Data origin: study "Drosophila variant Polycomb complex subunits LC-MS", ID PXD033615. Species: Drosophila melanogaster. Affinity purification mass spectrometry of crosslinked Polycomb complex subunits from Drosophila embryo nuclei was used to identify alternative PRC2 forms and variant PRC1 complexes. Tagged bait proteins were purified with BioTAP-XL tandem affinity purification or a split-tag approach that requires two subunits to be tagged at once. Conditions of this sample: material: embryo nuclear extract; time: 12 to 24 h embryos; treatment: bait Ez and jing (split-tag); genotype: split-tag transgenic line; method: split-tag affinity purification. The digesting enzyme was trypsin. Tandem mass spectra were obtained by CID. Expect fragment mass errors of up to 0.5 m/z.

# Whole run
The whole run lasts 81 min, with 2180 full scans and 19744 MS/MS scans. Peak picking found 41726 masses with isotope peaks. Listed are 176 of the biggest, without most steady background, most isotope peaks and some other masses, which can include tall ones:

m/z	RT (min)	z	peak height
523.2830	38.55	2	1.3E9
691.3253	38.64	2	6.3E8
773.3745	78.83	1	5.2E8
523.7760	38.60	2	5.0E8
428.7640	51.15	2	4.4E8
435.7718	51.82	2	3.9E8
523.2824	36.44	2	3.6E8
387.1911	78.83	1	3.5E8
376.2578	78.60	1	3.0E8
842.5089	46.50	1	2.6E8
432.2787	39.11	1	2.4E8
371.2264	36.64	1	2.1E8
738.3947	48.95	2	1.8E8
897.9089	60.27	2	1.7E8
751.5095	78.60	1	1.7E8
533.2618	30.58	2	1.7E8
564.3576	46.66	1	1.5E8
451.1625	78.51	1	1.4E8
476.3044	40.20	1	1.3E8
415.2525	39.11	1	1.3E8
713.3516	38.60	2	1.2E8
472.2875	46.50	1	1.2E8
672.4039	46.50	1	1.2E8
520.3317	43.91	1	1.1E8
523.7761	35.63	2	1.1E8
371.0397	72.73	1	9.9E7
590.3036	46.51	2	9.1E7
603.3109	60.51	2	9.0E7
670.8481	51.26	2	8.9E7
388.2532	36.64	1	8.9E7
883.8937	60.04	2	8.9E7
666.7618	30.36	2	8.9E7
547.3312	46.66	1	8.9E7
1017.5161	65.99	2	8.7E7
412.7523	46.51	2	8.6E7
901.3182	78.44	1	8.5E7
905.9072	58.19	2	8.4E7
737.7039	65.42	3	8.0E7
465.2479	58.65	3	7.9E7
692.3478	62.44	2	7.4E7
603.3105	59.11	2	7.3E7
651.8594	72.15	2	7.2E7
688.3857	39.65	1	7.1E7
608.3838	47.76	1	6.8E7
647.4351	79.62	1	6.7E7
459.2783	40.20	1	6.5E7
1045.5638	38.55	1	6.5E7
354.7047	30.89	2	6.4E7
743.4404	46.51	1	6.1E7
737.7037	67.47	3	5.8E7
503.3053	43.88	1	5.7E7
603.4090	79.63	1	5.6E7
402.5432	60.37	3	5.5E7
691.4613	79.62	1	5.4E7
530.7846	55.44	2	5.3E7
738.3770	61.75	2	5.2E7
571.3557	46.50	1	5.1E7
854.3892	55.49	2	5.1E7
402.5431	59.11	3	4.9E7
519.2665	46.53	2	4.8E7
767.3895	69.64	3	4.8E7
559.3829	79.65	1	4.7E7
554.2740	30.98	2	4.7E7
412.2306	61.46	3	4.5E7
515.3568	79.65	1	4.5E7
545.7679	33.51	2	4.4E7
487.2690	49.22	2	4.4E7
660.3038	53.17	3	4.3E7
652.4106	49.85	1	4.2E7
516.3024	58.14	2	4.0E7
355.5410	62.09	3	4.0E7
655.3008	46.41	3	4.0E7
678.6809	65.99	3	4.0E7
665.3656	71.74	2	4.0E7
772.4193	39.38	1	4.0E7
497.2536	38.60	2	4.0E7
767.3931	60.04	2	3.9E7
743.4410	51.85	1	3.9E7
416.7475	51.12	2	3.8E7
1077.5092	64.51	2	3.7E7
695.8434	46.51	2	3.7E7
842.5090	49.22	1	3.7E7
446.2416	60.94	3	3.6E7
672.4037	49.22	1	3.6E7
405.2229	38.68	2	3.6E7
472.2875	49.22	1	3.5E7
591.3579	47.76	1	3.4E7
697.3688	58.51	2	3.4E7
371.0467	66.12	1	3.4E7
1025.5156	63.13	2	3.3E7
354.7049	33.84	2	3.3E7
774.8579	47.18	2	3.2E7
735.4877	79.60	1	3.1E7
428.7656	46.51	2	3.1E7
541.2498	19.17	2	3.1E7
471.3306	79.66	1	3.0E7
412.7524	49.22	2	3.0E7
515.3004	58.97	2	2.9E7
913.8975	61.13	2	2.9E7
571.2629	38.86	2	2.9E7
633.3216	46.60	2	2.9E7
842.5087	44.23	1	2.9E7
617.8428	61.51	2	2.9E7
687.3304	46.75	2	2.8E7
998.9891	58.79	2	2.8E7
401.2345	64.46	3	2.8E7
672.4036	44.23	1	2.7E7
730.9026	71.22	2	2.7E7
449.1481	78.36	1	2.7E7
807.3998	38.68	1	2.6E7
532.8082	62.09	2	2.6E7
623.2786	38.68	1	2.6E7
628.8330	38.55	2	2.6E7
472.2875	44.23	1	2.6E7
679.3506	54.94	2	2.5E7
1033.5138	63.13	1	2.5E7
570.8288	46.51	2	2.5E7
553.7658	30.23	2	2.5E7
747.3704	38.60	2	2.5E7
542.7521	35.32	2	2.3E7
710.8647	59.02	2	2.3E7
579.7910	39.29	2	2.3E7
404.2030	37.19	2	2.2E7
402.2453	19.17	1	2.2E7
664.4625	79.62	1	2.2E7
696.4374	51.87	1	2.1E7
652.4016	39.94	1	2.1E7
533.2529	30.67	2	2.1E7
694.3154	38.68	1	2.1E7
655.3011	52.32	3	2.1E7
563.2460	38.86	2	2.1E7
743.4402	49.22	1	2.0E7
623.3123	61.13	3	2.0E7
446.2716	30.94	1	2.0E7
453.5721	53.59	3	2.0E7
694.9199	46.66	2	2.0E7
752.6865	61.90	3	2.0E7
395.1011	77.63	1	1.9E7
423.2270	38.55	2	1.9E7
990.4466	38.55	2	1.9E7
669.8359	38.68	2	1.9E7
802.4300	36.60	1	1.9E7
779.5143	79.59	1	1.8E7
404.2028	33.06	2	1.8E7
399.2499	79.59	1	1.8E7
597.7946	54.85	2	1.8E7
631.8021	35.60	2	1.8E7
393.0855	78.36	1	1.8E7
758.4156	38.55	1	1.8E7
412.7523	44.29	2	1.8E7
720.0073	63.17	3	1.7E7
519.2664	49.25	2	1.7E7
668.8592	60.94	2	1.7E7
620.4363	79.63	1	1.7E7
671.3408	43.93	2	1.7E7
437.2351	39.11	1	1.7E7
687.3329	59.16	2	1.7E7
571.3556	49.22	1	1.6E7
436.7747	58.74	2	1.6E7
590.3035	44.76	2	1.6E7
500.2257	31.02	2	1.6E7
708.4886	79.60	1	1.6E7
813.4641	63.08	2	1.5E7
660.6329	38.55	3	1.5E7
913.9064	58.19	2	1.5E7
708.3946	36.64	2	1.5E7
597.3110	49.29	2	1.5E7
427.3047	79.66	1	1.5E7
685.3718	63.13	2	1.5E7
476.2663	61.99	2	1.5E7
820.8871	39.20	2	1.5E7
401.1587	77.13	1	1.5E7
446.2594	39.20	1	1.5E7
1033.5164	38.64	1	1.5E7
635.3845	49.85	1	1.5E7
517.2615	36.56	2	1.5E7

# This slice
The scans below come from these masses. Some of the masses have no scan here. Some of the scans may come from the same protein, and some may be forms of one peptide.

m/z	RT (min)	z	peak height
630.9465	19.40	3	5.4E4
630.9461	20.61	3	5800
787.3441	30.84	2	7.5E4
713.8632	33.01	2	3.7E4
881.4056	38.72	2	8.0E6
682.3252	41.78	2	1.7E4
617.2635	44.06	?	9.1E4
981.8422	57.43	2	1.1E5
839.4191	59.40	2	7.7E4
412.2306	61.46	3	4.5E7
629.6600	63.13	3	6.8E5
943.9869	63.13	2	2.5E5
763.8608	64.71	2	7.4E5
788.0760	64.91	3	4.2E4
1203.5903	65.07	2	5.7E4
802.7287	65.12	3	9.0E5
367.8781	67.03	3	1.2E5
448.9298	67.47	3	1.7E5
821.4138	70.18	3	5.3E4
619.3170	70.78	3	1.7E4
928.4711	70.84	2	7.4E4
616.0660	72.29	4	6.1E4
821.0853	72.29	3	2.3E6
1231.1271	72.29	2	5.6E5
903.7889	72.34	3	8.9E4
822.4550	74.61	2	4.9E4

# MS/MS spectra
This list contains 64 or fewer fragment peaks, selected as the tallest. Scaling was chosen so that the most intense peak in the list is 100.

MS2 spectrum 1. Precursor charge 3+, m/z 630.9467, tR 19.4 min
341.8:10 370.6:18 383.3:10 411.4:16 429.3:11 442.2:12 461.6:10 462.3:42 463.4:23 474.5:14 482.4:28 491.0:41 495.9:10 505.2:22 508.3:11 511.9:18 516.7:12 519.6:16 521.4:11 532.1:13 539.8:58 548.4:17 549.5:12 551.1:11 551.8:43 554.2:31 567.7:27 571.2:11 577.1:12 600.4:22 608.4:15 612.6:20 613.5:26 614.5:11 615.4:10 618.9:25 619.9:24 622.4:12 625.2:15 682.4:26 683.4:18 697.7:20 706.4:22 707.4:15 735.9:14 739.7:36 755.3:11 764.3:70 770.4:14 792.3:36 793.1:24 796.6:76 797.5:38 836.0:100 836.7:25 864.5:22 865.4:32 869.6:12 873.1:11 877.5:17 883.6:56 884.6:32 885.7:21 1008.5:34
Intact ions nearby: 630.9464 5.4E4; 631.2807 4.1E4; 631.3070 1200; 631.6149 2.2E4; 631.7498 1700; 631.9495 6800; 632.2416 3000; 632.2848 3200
Match: no confident match

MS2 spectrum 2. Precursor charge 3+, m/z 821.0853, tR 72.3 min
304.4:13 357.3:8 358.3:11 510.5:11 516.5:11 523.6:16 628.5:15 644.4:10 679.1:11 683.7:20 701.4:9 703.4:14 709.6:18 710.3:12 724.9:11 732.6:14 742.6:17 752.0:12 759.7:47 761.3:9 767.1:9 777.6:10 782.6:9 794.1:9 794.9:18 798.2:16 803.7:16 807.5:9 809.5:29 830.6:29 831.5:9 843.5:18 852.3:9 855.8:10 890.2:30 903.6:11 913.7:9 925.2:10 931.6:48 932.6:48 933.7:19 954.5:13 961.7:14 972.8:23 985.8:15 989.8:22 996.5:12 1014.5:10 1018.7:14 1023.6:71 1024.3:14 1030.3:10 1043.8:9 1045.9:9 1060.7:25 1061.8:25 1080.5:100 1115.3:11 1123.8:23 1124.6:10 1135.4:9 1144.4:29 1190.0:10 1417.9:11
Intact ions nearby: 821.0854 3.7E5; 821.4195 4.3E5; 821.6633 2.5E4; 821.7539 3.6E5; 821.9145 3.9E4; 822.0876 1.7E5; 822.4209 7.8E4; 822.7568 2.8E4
Match: VVGDLAQFMVQNDLTADQVLER - very strong
Source protein: Pyruvate carboxylase (Pcb, Q0E9E2)
Ions assigned:
| m/z | ion |
|---|---|
| 304.4 | y2 |
| 516.5 | y4 |
| 644.4 | y5 |
| 701.4 | y12^2 |
| 709.6 | b13^2 |
| 759.7 | y6 |
| 807.5 | b15-H2O^2 or y14-H2O^2 |
| 830.6 | y7 or b8 |
| 852.3 | b16^2 |
| 890.2 | y15^2 |
| 931.6 | y8 |
| 961.7 | b9 |
| 989.8 | y17^2 |
| 1060.7 | b10 |
| 1135.4 | b21-H2O^2 |
| 1144.4 | b21^2 |
| 1417.9 | b13 |

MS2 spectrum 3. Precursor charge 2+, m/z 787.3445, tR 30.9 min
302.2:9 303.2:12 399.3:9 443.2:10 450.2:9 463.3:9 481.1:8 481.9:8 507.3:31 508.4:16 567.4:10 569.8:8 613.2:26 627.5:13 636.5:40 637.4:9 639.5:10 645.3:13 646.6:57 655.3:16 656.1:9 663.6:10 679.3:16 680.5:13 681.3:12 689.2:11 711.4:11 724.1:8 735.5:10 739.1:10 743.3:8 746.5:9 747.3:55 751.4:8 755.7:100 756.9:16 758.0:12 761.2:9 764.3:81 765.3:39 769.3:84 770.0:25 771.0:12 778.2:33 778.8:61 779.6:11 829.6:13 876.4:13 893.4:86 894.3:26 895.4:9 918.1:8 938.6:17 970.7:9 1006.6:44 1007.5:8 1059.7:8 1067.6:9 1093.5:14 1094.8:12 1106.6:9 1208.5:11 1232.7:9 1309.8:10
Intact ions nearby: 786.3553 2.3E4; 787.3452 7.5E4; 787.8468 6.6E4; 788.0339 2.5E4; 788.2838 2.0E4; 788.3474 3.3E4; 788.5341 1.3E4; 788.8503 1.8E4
Match: YTTDSIEQEGM[+15.9949]QR - very strong
Source protein: RE57978p (Dmel\CG18528, Q9VC87)
Ions assigned:
| m/z | ion |
|---|---|
| 303.2 | y2 |
| 450.2 | y3 |
| 463.3 | b4-H2O |
| 481.1 | b4 |
| 507.3 | y4 |
| 636.5 | y5 |
| 637.4 | y5 M+1 |
| 655.3 | y11^2 |
| 764.3 | y6 |
| 765.3 | y6 M+1 |
| 778.8 | p-H2O^2 |
| 876.4 | y7-NH3 |
| 893.4 | y7 |
| 894.3 | y7 M+1 |
| 938.6 | b8 |
| 1006.6 | y8 |
| 1007.5 | y8 M+1 |
| 1067.6 | b9 |
| 1093.5 | y9 |
| 1106.6 | b10-H2O |
| 1208.5 | y10 |
| 1309.8 | y11 |

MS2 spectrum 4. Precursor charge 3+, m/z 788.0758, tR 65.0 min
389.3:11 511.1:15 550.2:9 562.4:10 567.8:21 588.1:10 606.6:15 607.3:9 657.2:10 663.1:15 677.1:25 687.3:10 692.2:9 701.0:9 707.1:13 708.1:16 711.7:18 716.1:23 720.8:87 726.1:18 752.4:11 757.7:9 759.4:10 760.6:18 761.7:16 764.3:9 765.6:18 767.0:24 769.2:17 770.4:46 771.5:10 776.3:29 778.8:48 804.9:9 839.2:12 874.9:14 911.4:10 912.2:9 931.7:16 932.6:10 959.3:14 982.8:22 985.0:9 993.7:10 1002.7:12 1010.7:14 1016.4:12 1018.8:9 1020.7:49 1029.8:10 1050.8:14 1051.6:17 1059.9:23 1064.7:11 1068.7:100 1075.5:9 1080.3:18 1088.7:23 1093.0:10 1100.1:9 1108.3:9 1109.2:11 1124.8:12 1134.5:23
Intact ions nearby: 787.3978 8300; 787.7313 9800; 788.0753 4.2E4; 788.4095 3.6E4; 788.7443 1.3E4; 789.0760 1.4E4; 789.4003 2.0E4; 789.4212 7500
Match: LIGDAAKNQVAM[+15.9949]NPTQTIFDAK - strong
Source protein: Heat shock 70 kDa protein cognate 4 (Hsc70-4, P11147)
Ions assigned:
| m/z | ion |
|---|---|
| 677.1 | y12^2 |
| 720.8 | b14^2 |
| 911.4 | b9 or y16^2 |
| 982.8 | y18^2 |
| 1010.7 | b10 |
| 1020.7 | y9 |
| 1068.7 | y20^2 |
| 1134.5 | y10 |

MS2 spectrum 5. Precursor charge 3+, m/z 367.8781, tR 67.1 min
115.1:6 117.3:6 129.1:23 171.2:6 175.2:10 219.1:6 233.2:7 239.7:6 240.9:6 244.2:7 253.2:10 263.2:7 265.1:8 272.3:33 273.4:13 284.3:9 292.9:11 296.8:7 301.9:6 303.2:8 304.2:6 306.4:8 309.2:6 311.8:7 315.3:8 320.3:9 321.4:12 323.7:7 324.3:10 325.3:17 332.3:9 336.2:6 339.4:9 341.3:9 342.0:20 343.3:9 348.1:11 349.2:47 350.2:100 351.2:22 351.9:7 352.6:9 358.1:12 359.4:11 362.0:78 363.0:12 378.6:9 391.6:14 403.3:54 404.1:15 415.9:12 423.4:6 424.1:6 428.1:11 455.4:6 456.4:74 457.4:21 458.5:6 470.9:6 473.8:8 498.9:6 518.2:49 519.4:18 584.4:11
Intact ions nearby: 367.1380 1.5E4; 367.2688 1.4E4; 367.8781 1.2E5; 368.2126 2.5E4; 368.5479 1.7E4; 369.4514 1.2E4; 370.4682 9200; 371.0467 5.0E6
Match: SRVLKDMPR - very strong
Source protein: Pyruvate carboxylase (Pcb, Q0E9E2)
Ions assigned:
| m/z | ion |
|---|---|
| 175.2 | y1 |
| 244.2 | b2 |
| 272.3 | y2 |
| 292.9 | b5^2 |
| 323.7 | y5^2 |
| 343.3 | b3 |
| 350.2 | b6^2 |
| 362.0 | p-H2O^3 |
| 403.3 | y3 |
| 415.9 | b7^2 |
| 456.4 | b4 |
| 457.4 | b4 M+1 |
| 518.2 | y4 |
| 519.4 | y4 M+1 |
| 584.4 | b5 |

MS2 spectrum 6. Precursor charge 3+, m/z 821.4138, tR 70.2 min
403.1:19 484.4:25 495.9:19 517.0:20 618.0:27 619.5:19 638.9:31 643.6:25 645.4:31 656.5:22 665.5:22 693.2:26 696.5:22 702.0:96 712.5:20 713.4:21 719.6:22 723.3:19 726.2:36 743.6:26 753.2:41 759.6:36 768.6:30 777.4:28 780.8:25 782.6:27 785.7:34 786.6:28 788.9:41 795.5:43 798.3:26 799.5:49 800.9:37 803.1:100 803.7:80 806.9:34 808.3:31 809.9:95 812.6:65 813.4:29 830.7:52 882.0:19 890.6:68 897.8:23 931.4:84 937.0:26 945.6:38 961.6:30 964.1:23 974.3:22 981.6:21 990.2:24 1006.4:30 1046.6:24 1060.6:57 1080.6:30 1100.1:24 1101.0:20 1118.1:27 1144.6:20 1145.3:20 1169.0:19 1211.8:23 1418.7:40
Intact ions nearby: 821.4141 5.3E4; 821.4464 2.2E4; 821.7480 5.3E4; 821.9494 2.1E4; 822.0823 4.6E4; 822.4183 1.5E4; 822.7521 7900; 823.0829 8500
Relative to scan 2, the neutral mass is about 0.99 Da heavier. The peaks in common include scan 2's b9, b10, b21^2, y6, y8, y15^2 and y17^2.
Match: VVGDLAQFMVQN[+0.9840]DLTADQVLER - moderate; else VVGDLAQFMVQ[+0.9840]NDLTADQVLER - very weak
Too few site-determining ions to place the modification firmly.
Source protein: Pyruvate carboxylase (Pcb, Q0E9E2)
Ions assigned under the best match:
| m/z | ion |
|---|---|
| 484.4 | b5 |
| 643.6 | b12-H2O^2 |
| 665.5 | b7-H2O |
| 702.0 | y12^2 |
| 759.6 | y6 |
| 808.3 | b15-H2O^2 or y14-H2O^2 |
| 830.7 | y7 or b8 |
| 890.6 | y15^2 |
| 931.4 | y8 |
| 961.6 | b9 |
| 974.3 | b18^2 |
| 990.2 | y17^2 |
| 1046.6 | y18^2 |
| 1060.6 | b10 |
| 1144.6 | b21^2 |
| 1418.7 | b13 |

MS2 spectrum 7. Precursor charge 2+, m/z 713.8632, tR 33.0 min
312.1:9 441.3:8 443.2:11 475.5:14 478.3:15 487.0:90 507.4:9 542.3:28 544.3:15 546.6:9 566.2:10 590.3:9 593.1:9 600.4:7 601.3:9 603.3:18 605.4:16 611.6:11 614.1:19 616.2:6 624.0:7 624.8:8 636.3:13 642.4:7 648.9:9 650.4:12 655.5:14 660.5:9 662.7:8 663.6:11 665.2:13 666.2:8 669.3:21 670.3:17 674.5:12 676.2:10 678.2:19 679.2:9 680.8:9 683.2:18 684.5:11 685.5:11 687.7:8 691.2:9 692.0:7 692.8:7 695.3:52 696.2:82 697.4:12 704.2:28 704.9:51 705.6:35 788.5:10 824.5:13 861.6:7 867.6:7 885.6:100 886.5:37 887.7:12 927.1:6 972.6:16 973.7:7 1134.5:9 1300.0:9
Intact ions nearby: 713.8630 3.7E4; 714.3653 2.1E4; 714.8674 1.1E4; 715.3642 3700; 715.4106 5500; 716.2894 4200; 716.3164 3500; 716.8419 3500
Match: [-17.0265]-QDIDSPNAGATVKK - very strong
Source protein: Heterogeneous nuclear ribonucleoprotein A1 (Hrb98DE, P07909)
Ions assigned:
| m/z | ion |
|---|---|
| 312.1 | a3 |
| 475.5 | y4 |
| 487.0 | y10^2 |
| 542.3 | b5 |
| 544.3 | y11^2 |
| 546.6 | y5 |
| 601.3 | y12^2 |
| 603.3 | y6 |
| 674.5 | y7 |
| 704.9 | p-H2O^2 |
| 788.5 | y8 |
| 824.5 | b8 |
| 867.6 | y9-H2O |
| 885.6 | y9 |
| 886.5 | y9 M+1 |
| 972.6 | y10 |
| 973.7 | y10 M+1 |
| 1134.5 | b12-H2O |

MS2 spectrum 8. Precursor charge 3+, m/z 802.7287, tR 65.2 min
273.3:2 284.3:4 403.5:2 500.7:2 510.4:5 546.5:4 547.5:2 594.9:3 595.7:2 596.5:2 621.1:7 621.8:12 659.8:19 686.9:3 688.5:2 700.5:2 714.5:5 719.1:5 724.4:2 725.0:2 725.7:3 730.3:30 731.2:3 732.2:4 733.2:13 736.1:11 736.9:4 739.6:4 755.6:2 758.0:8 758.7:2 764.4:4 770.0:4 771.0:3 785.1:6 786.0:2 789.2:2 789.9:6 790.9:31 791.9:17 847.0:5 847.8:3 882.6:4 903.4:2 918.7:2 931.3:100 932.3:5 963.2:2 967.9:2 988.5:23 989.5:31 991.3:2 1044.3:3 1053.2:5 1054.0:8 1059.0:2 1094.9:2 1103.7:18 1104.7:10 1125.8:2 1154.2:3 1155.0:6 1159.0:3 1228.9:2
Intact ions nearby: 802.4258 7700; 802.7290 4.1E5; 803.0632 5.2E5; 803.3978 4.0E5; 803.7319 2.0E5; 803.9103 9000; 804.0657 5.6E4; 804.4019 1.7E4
Match: VTTEDPANDFQPNTGRLEVFR - very strong
Source protein: Pyruvate carboxylase (Pcb, Q0E9E2)
Ions assigned:
| m/z | ion |
|---|---|
| 594.9 | y10^2 |
| 714.5 | b7 |
| 736.1 | y19^3 |
| 789.9 | y13^2 |
| 847.0 | y14^2 |
| 882.6 | y15^2 |
| 931.3 | y16^2 |
| 988.5 | y17^2 |
| 1053.2 | y18^2 |
| 1103.7 | y19^2 |
| 1154.2 | y20^2 |

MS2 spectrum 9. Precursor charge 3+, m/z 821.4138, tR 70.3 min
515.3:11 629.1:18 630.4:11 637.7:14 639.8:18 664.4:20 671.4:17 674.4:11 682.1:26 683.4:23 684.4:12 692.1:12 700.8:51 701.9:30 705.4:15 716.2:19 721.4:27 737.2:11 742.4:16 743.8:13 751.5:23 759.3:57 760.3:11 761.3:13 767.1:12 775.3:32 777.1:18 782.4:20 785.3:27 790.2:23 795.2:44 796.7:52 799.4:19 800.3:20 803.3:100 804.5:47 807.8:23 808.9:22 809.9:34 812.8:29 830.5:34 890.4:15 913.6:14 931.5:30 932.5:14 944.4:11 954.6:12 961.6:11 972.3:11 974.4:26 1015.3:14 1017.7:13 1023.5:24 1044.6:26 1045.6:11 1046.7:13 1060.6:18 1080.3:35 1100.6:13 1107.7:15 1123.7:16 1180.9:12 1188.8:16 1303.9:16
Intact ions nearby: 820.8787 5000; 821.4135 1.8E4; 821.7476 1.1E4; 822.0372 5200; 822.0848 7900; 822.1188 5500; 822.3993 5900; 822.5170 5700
Compared with scan 2, the neutral mass is about 0.99 Da heavier. Shared peaks include that scan's b9, b10, y6, y8 and y15^2.
Match: VVGDLAQFMVQN[+0.9840]DLTADQVLER - moderate; else VVGDLAQFMVQ[+0.9840]NDLTADQVLER - very weak; else VVGDLAQFMVQNDLTADQ[+0.9840]VLER - very weak
Too few site-determining ions to place the modification firmly.
Source protein: Pyruvate carboxylase (Pcb, Q0E9E2)
Ions assigned under the best match:
| m/z | ion |
|---|---|
| 683.4 | b7 |
| 684.4 | b7 M+1 |
| 700.8 | b13-H2O^2 |
| 742.4 | y6-NH3 or y13-H2O^2 |
| 751.5 | y13^2 |
| 759.3 | y6 |
| 760.3 | y6 M+1 |
| 830.5 | y7 or b8 |
| 890.4 | y15^2 |
| 931.5 | y8 |
| 932.5 | y8 M+1 |
| 954.6 | y16^2 |
| 961.6 | b9 |
| 1023.5 | b19^2 |
| 1044.6 | y9 |
| 1045.6 | y9 M+1 |
| 1046.7 | y18^2 |
| 1060.6 | b10 |
| 1080.3 | b20^2 |

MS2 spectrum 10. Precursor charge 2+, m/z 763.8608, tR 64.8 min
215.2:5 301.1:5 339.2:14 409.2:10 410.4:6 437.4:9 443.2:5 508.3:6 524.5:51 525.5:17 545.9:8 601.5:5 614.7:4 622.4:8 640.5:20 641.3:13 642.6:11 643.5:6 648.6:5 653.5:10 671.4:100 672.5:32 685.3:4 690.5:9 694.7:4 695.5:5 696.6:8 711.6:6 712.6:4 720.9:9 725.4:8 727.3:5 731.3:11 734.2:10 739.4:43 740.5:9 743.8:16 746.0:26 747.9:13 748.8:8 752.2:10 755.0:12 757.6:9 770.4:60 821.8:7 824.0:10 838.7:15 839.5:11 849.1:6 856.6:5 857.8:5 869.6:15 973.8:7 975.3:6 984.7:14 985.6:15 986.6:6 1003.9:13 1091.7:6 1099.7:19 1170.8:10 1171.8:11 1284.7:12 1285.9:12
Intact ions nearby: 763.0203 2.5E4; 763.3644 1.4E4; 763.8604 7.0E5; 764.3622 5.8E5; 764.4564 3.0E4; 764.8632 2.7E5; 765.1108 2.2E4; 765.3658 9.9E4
Match: VDVNEADLFDSFR - moderate; else DLNADDIVFSFDR - very weak
More than one sequence is compatible with the scan.
Source protein: RNA cytidine acetyltransferase (l(1)G0020, Q9W3C1), if the peptide is right
Ions assigned under the best match:
| m/z | ion |
|---|---|
| 215.2 | b2 |
| 524.5 | y4 |
| 525.5 | y4 M+1 |
| 653.5 | y5-H2O |
| 671.4 | y5 |
| 672.5 | y5 M+1 |
| 725.4 | b7-H2O |
| 755.0 | p-H2O^2 |
| 838.7 | b8-H2O |
| 856.6 | b8 |
| 985.6 | b9-H2O |
| 1003.9 | b9 |
| 1099.7 | y9 |

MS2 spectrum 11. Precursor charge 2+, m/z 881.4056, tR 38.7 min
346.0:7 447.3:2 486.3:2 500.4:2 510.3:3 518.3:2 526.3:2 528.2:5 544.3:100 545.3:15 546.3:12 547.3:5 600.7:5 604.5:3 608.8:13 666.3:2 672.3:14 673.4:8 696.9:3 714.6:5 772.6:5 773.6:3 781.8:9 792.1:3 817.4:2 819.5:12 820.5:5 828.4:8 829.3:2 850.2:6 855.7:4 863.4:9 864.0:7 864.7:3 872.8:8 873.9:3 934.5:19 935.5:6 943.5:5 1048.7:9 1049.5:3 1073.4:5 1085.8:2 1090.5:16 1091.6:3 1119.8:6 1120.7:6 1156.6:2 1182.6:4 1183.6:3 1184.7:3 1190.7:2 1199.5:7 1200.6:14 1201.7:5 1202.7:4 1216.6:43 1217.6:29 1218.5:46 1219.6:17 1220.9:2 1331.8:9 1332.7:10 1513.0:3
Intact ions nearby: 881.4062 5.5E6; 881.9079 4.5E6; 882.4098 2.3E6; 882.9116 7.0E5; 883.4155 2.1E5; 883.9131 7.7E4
Compared with scan 8, this peptide measures about 644.37 Da lighter. Moved by the same mass, divided by the ion's charge: that scan's y16^2 to 608.8 (y11^2 here), y17^2 to 666.3 (y12^2 here), y19^2 to 781.8 (y14^2 here).
Match: VTTEDPANDFQPNTGR - very strong
Source protein: Pyruvate carboxylase (Pcb, Q0E9E2)
Ions assigned:
| m/z | ion |
|---|---|
| 447.3 | y4 |
| 518.3 | a5 |
| 526.3 | y5-H2O |
| 528.2 | b5-H2O |
| 544.3 | y5 |
| 545.3 | y5 M+1 |
| 546.3 | b5 |
| 547.3 | b5 M+1 |
| 608.8 | y11^2 |
| 666.3 | y12^2 |
| 672.3 | y6 |
| 781.8 | y14^2 |
| 819.5 | y7 |
| 820.5 | y7 M+1 |
| 828.4 | b8 |
| 829.3 | b8 M+1 |
| 934.5 | y8 |
| 935.5 | y8 M+1 |
| 943.5 | b9 |
| 1073.4 | b10-NH3 |
| 1090.5 | b10 |
| 1091.6 | b10 M+1 |
| 1199.5 | y11-NH3 |
| 1200.6 | b11-H2O |
| 1216.6 | y11 |
| 1217.6 | y11 M+1 |
| 1218.5 | b11 |
| 1219.6 | b11 M+1 |
| 1331.8 | y12 |
| 1332.7 | y12 M+1 |

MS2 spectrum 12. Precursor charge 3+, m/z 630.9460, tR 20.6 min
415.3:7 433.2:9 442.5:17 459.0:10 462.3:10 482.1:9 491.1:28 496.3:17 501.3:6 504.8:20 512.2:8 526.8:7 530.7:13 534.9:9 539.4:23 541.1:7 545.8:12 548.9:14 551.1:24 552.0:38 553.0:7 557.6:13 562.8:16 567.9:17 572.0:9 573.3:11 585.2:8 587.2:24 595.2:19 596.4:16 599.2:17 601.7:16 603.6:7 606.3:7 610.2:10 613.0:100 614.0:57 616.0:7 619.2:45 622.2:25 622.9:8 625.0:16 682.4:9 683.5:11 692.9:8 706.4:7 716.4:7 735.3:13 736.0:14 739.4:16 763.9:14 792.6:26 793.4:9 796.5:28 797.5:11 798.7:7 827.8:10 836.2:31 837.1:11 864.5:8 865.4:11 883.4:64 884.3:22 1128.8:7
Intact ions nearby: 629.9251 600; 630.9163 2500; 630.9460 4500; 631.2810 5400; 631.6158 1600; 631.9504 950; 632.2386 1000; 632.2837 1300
Match: not identified

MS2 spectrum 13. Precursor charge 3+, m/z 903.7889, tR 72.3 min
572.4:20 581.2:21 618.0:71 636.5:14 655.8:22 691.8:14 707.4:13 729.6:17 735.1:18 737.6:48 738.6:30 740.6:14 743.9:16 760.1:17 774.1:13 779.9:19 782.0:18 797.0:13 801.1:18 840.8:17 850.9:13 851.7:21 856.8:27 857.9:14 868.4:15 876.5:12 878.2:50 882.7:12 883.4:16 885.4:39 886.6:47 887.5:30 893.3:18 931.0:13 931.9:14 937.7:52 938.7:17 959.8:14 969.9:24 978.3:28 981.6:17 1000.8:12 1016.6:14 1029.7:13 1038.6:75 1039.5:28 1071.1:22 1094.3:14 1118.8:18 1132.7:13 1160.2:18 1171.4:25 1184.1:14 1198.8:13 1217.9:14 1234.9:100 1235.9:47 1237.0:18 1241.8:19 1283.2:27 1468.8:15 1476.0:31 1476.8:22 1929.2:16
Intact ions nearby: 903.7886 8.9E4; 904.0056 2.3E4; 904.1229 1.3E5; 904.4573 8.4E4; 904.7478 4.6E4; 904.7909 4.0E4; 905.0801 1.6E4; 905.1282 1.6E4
Match: LVLNMAENLDQSM[+15.9949]PVTSITNEVFK - strong
Source protein: Cytokine-like nuclear factor N-PAC (Ndf, Q8T079)
Ions assigned:
| m/z | ion |
|---|---|
| 618.0 | y11^2 |
| 636.5 | y5 |
| 691.8 | y12^2 |
| 729.6 | b13-H2O^2 |
| 735.1 | y13^2 |
| 737.6 | y6 |
| 850.9 | y7 |
| 856.8 | y15^2 |
| 878.2 | b16-H2O^2 |
| 885.4 | b8 |
| 937.7 | y8 |
| 938.7 | y8 M+1 |
| 978.3 | b18-H2O^2 |
| 1038.6 | y9 |
| 1039.5 | y9 M+1 |
| 1217.9 | y11-NH3 |
| 1234.9 | y11 |
| 1235.9 | y11 M+1 |
| 1241.8 | b11 |
| 1468.8 | y13 |
| 1476.0 | b13 |
| 1476.8 | b13 M+1 |

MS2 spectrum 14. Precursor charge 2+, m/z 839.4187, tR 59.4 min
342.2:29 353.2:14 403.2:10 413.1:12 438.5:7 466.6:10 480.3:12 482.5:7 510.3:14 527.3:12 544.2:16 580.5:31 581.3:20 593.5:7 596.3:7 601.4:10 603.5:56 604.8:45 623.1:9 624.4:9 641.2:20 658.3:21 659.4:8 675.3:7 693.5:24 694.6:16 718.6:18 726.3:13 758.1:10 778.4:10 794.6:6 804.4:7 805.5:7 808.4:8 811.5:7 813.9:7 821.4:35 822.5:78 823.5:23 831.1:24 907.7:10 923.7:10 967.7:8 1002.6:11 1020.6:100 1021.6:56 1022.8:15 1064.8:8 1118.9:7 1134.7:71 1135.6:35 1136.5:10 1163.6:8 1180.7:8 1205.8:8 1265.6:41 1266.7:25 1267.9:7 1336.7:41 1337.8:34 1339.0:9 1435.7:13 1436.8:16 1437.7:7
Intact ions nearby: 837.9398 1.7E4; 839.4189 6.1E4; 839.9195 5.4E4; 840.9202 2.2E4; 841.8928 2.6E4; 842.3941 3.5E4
Match: NQVAMNPTQTIFDAK - very strong
Source protein: Heat shock 70 kDa protein cognate 4 (Hsc70-4, P11147)
Ions assigned:
| m/z | ion |
|---|---|
| 342.2 | b3 |
| 413.1 | b4 |
| 480.3 | y4 |
| 527.3 | b5-NH3 |
| 544.2 | b5 |
| 593.5 | y5 |
| 624.4 | y11-H2O^2 |
| 641.2 | b6-NH3 |
| 658.3 | b6 |
| 659.4 | b6 M+1 |
| 718.6 | y13^2 |
| 804.4 | y7-H2O |
| 805.5 | y7-NH3 |
| 822.5 | y7 |
| 823.5 | y7 M+1 |
| 1002.6 | y9-H2O |
| 1020.6 | y9 |
| 1021.6 | y9 M+1 |
| 1134.7 | y10 |
| 1135.6 | y10 M+1 |
| 1180.7 | b11-H2O |
| 1265.6 | y11 |
| 1266.7 | y11 M+1 |
| 1336.7 | y12 |
| 1337.8 | y12 M+1 |
| 1435.7 | y13 |

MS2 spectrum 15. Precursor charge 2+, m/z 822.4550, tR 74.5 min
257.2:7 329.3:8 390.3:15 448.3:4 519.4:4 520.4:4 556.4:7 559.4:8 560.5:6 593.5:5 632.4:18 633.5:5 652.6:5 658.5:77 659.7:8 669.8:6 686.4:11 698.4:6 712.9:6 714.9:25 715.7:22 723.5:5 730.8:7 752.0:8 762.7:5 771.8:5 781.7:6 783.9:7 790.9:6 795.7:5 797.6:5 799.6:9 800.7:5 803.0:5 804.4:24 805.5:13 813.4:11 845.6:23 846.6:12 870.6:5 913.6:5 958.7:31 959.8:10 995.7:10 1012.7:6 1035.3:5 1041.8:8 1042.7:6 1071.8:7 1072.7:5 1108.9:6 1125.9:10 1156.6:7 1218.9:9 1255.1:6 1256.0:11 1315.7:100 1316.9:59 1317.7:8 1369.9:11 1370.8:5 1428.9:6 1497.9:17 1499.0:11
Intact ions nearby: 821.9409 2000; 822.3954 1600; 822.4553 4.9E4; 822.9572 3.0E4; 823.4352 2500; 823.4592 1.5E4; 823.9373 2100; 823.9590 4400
Match: TNIPFLLNVLEN[+0.9840]QK - strong; else TNIPFLLNVLENQ[+0.9840]K - very weak
Too few site-determining ions to place the modification firmly.
Source protein: Pyruvate carboxylase (Pcb, Q0E9E2)
Ions assigned under the best match:
| m/z | ion |
|---|---|
| 329.3 | b3 |
| 390.3 | y3 |
| 519.4 | y4 |
| 556.4 | b5-NH3 |
| 632.4 | y5 |
| 633.5 | y5 M+1 |
| 658.5 | y11^2 or a6 |
| 686.4 | b6 |
| 781.7 | b7-H2O |
| 799.6 | b7 |
| 800.7 | b7 M+1 |
| 813.4 | p-H2O^2 |
| 845.6 | y7 |
| 846.6 | y7 M+1 |
| 913.6 | b8 |
| 958.7 | y8 |
| 959.8 | y8 M+1 |
| 995.7 | b9-NH3 |
| 1012.7 | b9 |
| 1071.8 | y9 |
| 1072.7 | y9 M+1 |
| 1108.9 | b10-NH3 |
| 1125.9 | b10 |
| 1218.9 | y10 |
| 1315.7 | y11 |
| 1316.9 | y11 M+1 |
| 1369.9 | b12 |
| 1370.8 | b12 M+1 |
| 1428.9 | y12 |
| 1497.9 | b13 |
| 1499.0 | b13 M+1 |

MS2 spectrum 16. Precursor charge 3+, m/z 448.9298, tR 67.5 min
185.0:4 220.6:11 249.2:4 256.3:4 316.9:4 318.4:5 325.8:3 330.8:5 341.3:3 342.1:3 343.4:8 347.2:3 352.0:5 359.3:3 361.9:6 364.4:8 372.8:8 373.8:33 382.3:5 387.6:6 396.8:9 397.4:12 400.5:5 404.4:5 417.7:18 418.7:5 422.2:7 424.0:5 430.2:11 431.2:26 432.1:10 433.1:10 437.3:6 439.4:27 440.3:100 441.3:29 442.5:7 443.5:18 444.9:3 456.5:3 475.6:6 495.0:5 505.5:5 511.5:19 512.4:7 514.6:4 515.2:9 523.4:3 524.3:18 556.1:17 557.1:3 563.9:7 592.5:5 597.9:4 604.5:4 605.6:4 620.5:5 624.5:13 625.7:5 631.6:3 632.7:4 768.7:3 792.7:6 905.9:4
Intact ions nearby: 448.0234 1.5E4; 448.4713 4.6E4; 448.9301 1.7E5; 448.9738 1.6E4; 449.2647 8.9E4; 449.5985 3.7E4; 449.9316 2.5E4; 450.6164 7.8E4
Match: HQKVVEIAPAPR - very strong
Source protein: Pyruvate carboxylase (Pcb, Q0E9E2)
Ions assigned:
| m/z | ion |
|---|---|
| 220.6 | y4^2 |
| 343.4 | y3 |
| 417.7 | b7^2 or y8-H2O^2 |
| 440.3 | y4 |
| 441.3 | y4 M+1 |
| 511.5 | y5 |
| 512.4 | y5 M+1 |
| 592.5 | b5 |
| 604.5 | y11^2 |
| 624.5 | y6 |
| 625.7 | y6 M+1 |

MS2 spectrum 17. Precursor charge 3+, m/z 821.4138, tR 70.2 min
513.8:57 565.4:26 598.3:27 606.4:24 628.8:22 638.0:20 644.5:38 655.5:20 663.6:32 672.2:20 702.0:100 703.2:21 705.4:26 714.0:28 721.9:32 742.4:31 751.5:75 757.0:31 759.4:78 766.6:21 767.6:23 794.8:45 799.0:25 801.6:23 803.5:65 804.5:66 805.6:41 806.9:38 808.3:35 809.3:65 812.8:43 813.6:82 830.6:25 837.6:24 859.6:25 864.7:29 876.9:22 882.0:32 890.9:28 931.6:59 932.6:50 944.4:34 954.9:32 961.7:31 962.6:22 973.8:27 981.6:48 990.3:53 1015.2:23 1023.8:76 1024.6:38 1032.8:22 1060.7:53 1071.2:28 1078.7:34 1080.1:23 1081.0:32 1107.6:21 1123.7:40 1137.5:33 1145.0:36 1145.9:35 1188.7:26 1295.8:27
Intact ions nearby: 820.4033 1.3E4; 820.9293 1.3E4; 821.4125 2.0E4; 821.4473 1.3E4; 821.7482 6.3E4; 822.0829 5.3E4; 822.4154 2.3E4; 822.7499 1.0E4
Relative to scan 2, this peptide measures about 0.99 Da heavier. The peaks in common include that scan's b9, b10, y5, y6, y8 and y17^2.
Match: VVGDLAQFMVQN[+0.9840]DLTADQVLER - moderate; else VVGDLAQFMVQ[+0.9840]NDLTADQVLER - very weak
Too few site-determining ions to place the modification firmly.
Source protein: Pyruvate carboxylase (Pcb, Q0E9E2)
Ions assigned under the best match:
| m/z | ion |
|---|---|
| 638.0 | y11^2 |
| 644.5 | y5 |
| 655.5 | a7 |
| 702.0 | y12^2 |
| 751.5 | y13^2 |
| 759.4 | y6 |
| 766.6 | b14^2 |
| 830.6 | y7 or b8 |
| 890.9 | y15^2 |
| 931.6 | y8 |
| 954.9 | y16^2 |
| 961.7 | b9 |
| 962.6 | b9 M+1 |
| 990.3 | y17^2 |
| 1023.8 | b19^2 |
| 1060.7 | b10 |
| 1071.2 | b20-H2O^2 |
| 1080.1 | b20^2 |
| 1145.0 | b21^2 |
| 1188.7 | b11 |

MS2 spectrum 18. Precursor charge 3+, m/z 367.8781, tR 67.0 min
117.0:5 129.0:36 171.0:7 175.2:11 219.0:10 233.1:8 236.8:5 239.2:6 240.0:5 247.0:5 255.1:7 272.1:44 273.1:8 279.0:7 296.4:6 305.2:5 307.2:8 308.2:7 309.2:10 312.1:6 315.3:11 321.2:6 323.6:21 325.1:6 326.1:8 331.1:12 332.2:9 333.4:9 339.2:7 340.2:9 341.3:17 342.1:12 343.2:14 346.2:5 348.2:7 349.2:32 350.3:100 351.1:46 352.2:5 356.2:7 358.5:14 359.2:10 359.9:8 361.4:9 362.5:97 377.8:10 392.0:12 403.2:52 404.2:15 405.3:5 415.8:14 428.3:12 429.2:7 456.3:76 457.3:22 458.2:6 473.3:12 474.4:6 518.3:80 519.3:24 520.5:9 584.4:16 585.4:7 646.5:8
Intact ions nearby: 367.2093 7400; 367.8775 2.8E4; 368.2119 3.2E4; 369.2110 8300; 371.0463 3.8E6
Same precursor as scan 5 and at about the same time. The peaks in common include scan 5's b5, b6^2, b7^2, y1, y2, y3, y4 and y5^2.
Match: SRVLKDMPR - very strong
Source protein: Pyruvate carboxylase (Pcb, Q0E9E2)
Ions assigned:
| m/z | ion |
|---|---|
| 175.2 | y1 |
| 272.1 | y2 |
| 315.3 | a3 |
| 323.6 | y5^2 |
| 341.3 | b6-H2O^2 |
| 343.2 | b3 |
| 350.3 | b6^2 |
| 403.2 | y3 |
| 404.2 | y3 M+1 |
| 415.8 | b7^2 |
| 456.3 | b4 |
| 457.3 | b4 M+1 |
| 518.3 | y4 |
| 519.3 | y4 M+1 |
| 584.4 | b5 |
| 585.4 | b5 M+1 |

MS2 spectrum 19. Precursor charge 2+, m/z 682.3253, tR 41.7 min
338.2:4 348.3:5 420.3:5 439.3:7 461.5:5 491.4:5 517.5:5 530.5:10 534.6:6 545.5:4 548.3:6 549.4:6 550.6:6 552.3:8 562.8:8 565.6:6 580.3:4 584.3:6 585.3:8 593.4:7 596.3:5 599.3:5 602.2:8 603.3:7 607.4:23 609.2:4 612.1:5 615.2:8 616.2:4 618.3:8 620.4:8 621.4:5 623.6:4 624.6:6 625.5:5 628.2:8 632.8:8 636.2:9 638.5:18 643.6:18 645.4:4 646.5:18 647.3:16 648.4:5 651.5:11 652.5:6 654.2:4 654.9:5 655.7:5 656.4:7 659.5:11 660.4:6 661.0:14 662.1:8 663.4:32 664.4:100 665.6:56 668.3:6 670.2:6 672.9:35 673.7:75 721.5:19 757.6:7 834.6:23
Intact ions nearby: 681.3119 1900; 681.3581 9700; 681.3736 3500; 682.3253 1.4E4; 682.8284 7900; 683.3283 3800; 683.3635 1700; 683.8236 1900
Match: [+42.0106]-MNNQLNPATYR - very strong
Source protein: LD15904p (pzg, Q9VP57)
Ions assigned:
| m/z | ion |
|---|---|
| 439.3 | y3 |
| 530.5 | b4 |
| 607.4 | y5 |
| 643.6 | b5 |
| 673.7 | p-H2O^2 |
| 721.5 | y6 |
| 757.6 | b6 |
| 834.6 | y7 |

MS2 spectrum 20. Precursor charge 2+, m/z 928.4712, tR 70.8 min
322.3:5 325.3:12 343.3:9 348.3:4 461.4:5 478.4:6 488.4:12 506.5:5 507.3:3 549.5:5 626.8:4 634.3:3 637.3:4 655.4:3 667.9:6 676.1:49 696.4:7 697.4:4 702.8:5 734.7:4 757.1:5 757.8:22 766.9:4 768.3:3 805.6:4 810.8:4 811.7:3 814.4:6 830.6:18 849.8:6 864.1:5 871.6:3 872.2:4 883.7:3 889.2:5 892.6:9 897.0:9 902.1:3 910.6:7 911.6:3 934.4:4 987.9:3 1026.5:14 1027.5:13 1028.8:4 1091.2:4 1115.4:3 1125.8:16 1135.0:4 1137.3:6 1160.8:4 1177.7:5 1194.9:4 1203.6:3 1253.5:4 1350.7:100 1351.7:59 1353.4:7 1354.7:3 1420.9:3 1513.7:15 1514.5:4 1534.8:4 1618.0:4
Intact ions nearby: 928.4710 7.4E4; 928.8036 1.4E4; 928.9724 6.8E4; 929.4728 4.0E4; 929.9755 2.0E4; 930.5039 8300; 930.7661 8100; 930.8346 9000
Match: SAALYPQVTNDFLNFR - very strong
Source protein: Pyruvate carboxylase (Pcb, Q0E9E2)
Ions assigned:
| m/z | ion |
|---|---|
| 322.3 | y2 |
| 325.3 | b4-H2O |
| 343.3 | b4 |
| 478.4 | a5 |
| 488.4 | b5-H2O |
| 506.5 | b5 |
| 549.5 | y4 |
| 676.1 | y11^2 |
| 696.4 | y5 |
| 757.8 | y12^2 |
| 830.6 | b8 |
| 1026.5 | y8 |
| 1125.8 | y9 |
| 1160.8 | b11 |
| 1350.7 | y11 |
| 1351.7 | y11 M+1 |
| 1420.9 | b13 |
| 1513.7 | y12 |
| 1514.5 | y12 M+1 |
| 1534.8 | b14 |

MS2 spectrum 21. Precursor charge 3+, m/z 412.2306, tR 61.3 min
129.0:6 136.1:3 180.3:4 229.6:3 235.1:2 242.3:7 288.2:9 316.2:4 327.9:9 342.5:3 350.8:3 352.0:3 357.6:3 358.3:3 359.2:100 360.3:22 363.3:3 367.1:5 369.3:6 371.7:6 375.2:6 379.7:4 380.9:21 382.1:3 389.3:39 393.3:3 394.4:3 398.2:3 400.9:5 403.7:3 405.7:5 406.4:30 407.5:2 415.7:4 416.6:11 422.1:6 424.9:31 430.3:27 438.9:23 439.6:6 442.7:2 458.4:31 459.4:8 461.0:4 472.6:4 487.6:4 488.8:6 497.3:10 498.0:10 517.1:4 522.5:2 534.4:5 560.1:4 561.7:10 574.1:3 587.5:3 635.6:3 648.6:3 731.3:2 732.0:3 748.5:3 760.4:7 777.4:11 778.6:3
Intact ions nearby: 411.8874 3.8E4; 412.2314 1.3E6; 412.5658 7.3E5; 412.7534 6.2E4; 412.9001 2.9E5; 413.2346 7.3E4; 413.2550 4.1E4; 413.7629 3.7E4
Match: no confident match

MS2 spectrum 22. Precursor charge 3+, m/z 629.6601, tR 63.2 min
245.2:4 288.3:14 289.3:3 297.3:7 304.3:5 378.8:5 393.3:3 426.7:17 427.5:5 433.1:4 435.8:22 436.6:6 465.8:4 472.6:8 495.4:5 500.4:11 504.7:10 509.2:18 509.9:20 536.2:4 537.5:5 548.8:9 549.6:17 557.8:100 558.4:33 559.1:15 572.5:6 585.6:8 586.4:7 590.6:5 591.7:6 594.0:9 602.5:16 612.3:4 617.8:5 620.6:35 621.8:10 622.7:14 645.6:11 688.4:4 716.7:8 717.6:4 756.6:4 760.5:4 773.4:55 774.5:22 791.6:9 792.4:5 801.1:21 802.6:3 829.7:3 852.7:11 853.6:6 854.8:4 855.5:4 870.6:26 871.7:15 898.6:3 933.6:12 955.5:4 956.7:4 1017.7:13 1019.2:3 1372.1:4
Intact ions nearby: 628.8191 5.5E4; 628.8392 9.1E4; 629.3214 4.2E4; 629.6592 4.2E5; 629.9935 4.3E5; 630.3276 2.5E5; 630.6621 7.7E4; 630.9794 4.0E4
Match: SNKSEVGAPM[+15.9949]PGTVIDIR - strong
Source protein: Pyruvate carboxylase (Pcb, Q0E9E2)
Ions assigned:
| m/z | ion |
|---|---|
| 288.3 | y2 |
| 435.8 | b9^2 or y8^2 |
| 500.4 | b10-H2O^2 or y9-H2O^2 |
| 509.2 | b10^2 or y9^2 |
| 548.8 | b11-H2O^2 or y10-H2O^2 |
| 557.8 | y10^2 or b11^2 |
| 621.8 | y12^2 |
| 645.6 | b6 |
| 716.7 | y6 |
| 717.6 | y6 M+1 |
| 773.4 | y7 or b8 |
| 791.6 | b16-H2O^2 |
| 852.7 | y8-H2O or b9-H2O |
| 870.6 | y8 or b9 |
| 1017.7 | y9 or b10 |

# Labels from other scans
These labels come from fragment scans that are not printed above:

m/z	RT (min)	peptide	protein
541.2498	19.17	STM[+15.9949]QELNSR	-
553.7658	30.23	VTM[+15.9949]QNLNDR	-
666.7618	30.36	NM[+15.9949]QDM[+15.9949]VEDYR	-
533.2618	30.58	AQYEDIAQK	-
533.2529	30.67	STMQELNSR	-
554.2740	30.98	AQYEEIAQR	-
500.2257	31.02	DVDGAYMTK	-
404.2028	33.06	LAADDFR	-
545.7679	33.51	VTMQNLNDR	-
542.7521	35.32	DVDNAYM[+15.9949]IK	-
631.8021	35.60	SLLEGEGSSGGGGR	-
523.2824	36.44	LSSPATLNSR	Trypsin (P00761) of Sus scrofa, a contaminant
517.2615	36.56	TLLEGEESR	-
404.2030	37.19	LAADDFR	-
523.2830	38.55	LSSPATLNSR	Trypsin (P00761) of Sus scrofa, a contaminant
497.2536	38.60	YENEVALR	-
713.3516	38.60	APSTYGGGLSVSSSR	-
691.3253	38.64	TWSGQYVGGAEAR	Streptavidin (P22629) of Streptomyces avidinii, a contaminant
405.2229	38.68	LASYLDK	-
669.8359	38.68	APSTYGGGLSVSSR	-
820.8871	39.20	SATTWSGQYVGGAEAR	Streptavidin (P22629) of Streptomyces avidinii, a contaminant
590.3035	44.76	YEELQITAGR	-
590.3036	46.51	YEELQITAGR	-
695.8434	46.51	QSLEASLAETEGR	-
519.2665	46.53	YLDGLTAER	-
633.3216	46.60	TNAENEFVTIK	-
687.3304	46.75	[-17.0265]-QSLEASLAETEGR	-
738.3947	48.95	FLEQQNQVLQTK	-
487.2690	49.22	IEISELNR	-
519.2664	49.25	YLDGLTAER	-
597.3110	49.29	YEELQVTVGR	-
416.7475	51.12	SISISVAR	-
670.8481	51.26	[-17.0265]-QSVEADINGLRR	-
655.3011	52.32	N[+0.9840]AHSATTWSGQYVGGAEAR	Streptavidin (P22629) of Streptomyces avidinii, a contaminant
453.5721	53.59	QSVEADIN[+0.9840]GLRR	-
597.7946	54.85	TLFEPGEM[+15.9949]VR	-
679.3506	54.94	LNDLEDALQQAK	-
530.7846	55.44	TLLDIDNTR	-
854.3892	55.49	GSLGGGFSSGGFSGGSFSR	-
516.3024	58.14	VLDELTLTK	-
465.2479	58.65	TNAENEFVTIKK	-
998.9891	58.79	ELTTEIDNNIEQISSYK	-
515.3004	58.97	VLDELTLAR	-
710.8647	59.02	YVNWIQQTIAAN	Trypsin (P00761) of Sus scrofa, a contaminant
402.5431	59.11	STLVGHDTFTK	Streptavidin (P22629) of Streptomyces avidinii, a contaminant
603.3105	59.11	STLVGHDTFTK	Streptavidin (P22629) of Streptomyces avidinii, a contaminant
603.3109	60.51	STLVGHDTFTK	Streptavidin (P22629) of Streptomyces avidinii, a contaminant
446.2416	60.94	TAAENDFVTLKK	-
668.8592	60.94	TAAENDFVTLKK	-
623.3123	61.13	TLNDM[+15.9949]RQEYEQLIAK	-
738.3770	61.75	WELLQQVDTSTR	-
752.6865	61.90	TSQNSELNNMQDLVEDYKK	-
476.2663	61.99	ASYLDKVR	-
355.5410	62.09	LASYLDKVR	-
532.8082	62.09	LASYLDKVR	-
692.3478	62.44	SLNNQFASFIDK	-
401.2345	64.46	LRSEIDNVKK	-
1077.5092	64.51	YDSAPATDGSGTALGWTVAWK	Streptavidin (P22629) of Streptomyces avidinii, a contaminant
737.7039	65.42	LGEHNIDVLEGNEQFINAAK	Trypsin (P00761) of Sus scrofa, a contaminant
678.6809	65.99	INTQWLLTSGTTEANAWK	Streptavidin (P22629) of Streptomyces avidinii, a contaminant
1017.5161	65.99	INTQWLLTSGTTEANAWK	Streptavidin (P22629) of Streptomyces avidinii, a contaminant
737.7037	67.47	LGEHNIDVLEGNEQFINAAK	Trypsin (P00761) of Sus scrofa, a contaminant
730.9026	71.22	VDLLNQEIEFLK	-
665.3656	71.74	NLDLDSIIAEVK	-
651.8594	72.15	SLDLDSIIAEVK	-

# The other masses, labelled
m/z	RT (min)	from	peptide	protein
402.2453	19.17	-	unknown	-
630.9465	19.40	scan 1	unknown	-
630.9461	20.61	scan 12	unknown	-
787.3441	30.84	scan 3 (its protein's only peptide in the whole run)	YTTDSIEQEGM[+15.9949]QR	RE57978p (Q9VC87) (rests on one peptide)
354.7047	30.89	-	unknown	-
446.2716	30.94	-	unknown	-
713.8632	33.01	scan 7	[-17.0265]-QDIDSPNAGATVKK	Hrb98DE
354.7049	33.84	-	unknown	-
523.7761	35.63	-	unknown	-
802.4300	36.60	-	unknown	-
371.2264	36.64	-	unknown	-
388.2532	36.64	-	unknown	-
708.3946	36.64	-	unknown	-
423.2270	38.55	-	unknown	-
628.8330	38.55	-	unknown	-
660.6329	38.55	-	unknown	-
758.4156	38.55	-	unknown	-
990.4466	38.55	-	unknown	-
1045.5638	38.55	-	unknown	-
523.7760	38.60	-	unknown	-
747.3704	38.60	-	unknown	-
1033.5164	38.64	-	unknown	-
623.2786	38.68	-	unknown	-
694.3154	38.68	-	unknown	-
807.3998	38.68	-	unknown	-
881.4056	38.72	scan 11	VTTEDPANDFQPNTGR	Pcb
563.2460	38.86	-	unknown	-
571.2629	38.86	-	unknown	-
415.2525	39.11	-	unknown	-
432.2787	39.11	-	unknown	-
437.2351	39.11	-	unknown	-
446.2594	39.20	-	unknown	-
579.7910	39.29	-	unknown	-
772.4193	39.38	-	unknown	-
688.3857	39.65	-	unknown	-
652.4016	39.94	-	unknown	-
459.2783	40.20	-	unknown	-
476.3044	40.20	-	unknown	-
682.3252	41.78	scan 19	[+42.0106]-MNNQLNPATYR	pzg
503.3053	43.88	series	likely an ethoxylated polymer, one of a series 44.026 Da apart in neutral mass	-
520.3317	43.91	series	likely an ethoxylated polymer, one of a series 44.026 Da apart in neutral mass	-
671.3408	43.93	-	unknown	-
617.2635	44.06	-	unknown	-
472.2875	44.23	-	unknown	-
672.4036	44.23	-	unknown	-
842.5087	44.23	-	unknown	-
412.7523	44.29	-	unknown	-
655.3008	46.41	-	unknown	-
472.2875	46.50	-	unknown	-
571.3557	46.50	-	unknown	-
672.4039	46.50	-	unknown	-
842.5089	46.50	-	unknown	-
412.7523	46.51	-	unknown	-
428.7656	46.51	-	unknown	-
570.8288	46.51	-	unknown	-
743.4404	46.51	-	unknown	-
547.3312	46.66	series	likely an ethoxylated polymer, one of a series 44.026 Da apart in neutral mass	-
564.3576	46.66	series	likely an ethoxylated polymer, one of a series 44.026 Da apart in neutral mass	-
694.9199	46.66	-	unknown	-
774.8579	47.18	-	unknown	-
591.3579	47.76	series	likely an ethoxylated polymer, one of a series 44.026 Da apart in neutral mass	-
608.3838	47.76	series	likely an ethoxylated polymer, one of a series 44.026 Da apart in neutral mass	-
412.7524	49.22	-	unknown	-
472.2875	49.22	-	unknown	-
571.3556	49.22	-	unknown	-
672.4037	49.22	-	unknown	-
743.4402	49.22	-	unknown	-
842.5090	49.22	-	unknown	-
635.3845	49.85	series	likely an ethoxylated polymer, one of a series 44.026 Da apart in neutral mass	-
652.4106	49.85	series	likely an ethoxylated polymer, one of a series 44.026 Da apart in neutral mass	-
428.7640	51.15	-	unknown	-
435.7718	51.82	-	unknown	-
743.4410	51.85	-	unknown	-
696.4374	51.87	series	likely an ethoxylated polymer, one of a series 44.026 Da apart in neutral mass	-
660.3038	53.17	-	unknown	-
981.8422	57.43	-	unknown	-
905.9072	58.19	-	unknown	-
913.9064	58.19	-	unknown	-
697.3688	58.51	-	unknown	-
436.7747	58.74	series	likely an ethoxylated polymer, one of a series 44.026 Da apart in neutral mass	-
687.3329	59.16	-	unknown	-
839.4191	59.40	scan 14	NQVAMNPTQTIFDAK	Hsc70-4
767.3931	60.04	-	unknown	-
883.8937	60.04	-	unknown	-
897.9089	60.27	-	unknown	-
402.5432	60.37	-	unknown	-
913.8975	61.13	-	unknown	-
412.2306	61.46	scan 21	unknown	-
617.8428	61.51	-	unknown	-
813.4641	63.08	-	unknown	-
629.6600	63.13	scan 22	SNKSEVGAPM[+15.9949]PGTVIDIR	Pcb
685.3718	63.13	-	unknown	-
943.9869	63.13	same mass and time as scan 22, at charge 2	SNKSEVGAPM[+15.9949]PGTVIDIR	Pcb
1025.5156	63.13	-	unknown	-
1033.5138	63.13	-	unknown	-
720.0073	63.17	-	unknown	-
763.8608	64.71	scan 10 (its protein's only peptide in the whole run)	VDVNEADLFDSFR (uncertain)	l(1)G0020, if the peptide is right (rests on one peptide)
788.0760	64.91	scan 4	LIGDAAKNQVAM[+15.9949]NPTQTIFDAK	Hsc70-4
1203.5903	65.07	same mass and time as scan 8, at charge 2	VTTEDPANDFQPNTGRLEVFR	Pcb
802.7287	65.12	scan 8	VTTEDPANDFQPNTGRLEVFR	Pcb
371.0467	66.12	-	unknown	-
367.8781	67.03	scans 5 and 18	SRVLKDMPR	Pcb
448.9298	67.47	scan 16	HQKVVEIAPAPR	Pcb
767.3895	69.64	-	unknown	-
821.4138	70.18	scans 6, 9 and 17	VVGDLAQFMVQN[+0.9840]DLTADQVLER (site uncertain)	Pcb
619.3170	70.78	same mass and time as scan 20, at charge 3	SAALYPQVTNDFLNFR	Pcb
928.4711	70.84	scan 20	SAALYPQVTNDFLNFR	Pcb
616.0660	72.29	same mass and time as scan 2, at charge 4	VVGDLAQFMVQNDLTADQVLER	Pcb
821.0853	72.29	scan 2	VVGDLAQFMVQNDLTADQVLER	Pcb
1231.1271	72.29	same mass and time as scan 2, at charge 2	VVGDLAQFMVQNDLTADQVLER	Pcb
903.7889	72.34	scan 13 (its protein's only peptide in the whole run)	LVLNMAENLDQSM[+15.9949]PVTSITNEVFK	Ndf (rests on one peptide)
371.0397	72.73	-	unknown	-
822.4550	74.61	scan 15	TNIPFLLNVLEN[+0.9840]QK (site uncertain)	Pcb
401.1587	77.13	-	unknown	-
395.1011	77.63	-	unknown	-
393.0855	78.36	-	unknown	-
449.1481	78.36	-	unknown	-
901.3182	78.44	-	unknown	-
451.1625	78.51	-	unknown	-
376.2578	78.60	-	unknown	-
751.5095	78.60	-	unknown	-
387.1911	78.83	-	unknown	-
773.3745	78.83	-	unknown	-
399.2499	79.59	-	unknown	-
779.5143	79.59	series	likely an ethoxylated polymer, one of a series 44.026 Da apart in neutral mass	-
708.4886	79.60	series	likely an ethoxylated polymer, one of a series 44.026 Da apart in neutral mass	-
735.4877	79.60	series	likely an ethoxylated polymer, one of a series 44.026 Da apart in neutral mass	-
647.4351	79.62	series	likely an ethoxylated polymer, one of a series 44.026 Da apart in neutral mass	-
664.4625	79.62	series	likely an ethoxylated polymer, one of a series 44.026 Da apart in neutral mass	-
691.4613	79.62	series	likely an ethoxylated polymer, one of a series 44.026 Da apart in neutral mass	-
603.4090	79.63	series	likely an ethoxylated polymer, one of a series 44.026 Da apart in neutral mass	-
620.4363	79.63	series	likely an ethoxylated polymer, one of a series 44.026 Da apart in neutral mass	-
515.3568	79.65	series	likely an ethoxylated polymer, one of a series 44.026 Da apart in neutral mass	-
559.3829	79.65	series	likely an ethoxylated polymer, one of a series 44.026 Da apart in neutral mass	-
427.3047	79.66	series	likely an ethoxylated polymer, one of a series 44.026 Da apart in neutral mass	-
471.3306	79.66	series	likely an ethoxylated polymer, one of a series 44.026 Da apart in neutral mass	-

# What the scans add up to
- Scans 2, 5, 6, 8, 9, 11, 15, 16, 17, 18, 20 and 22: 8 peptides of Pyruvate carboxylase (Pcb, Q0E9E2). These scans cover residues 273-284, 380-400, 459-472, 932-953, 984-992, 1027-1042 and 1126-1143 of its 1197 residues.
- Scans 4 and 14: 2 peptides of Heat shock 70 kDa protein cognate 4 (Hsc70-4, P11147). These scans cover residues 50-71 of its 651 residues.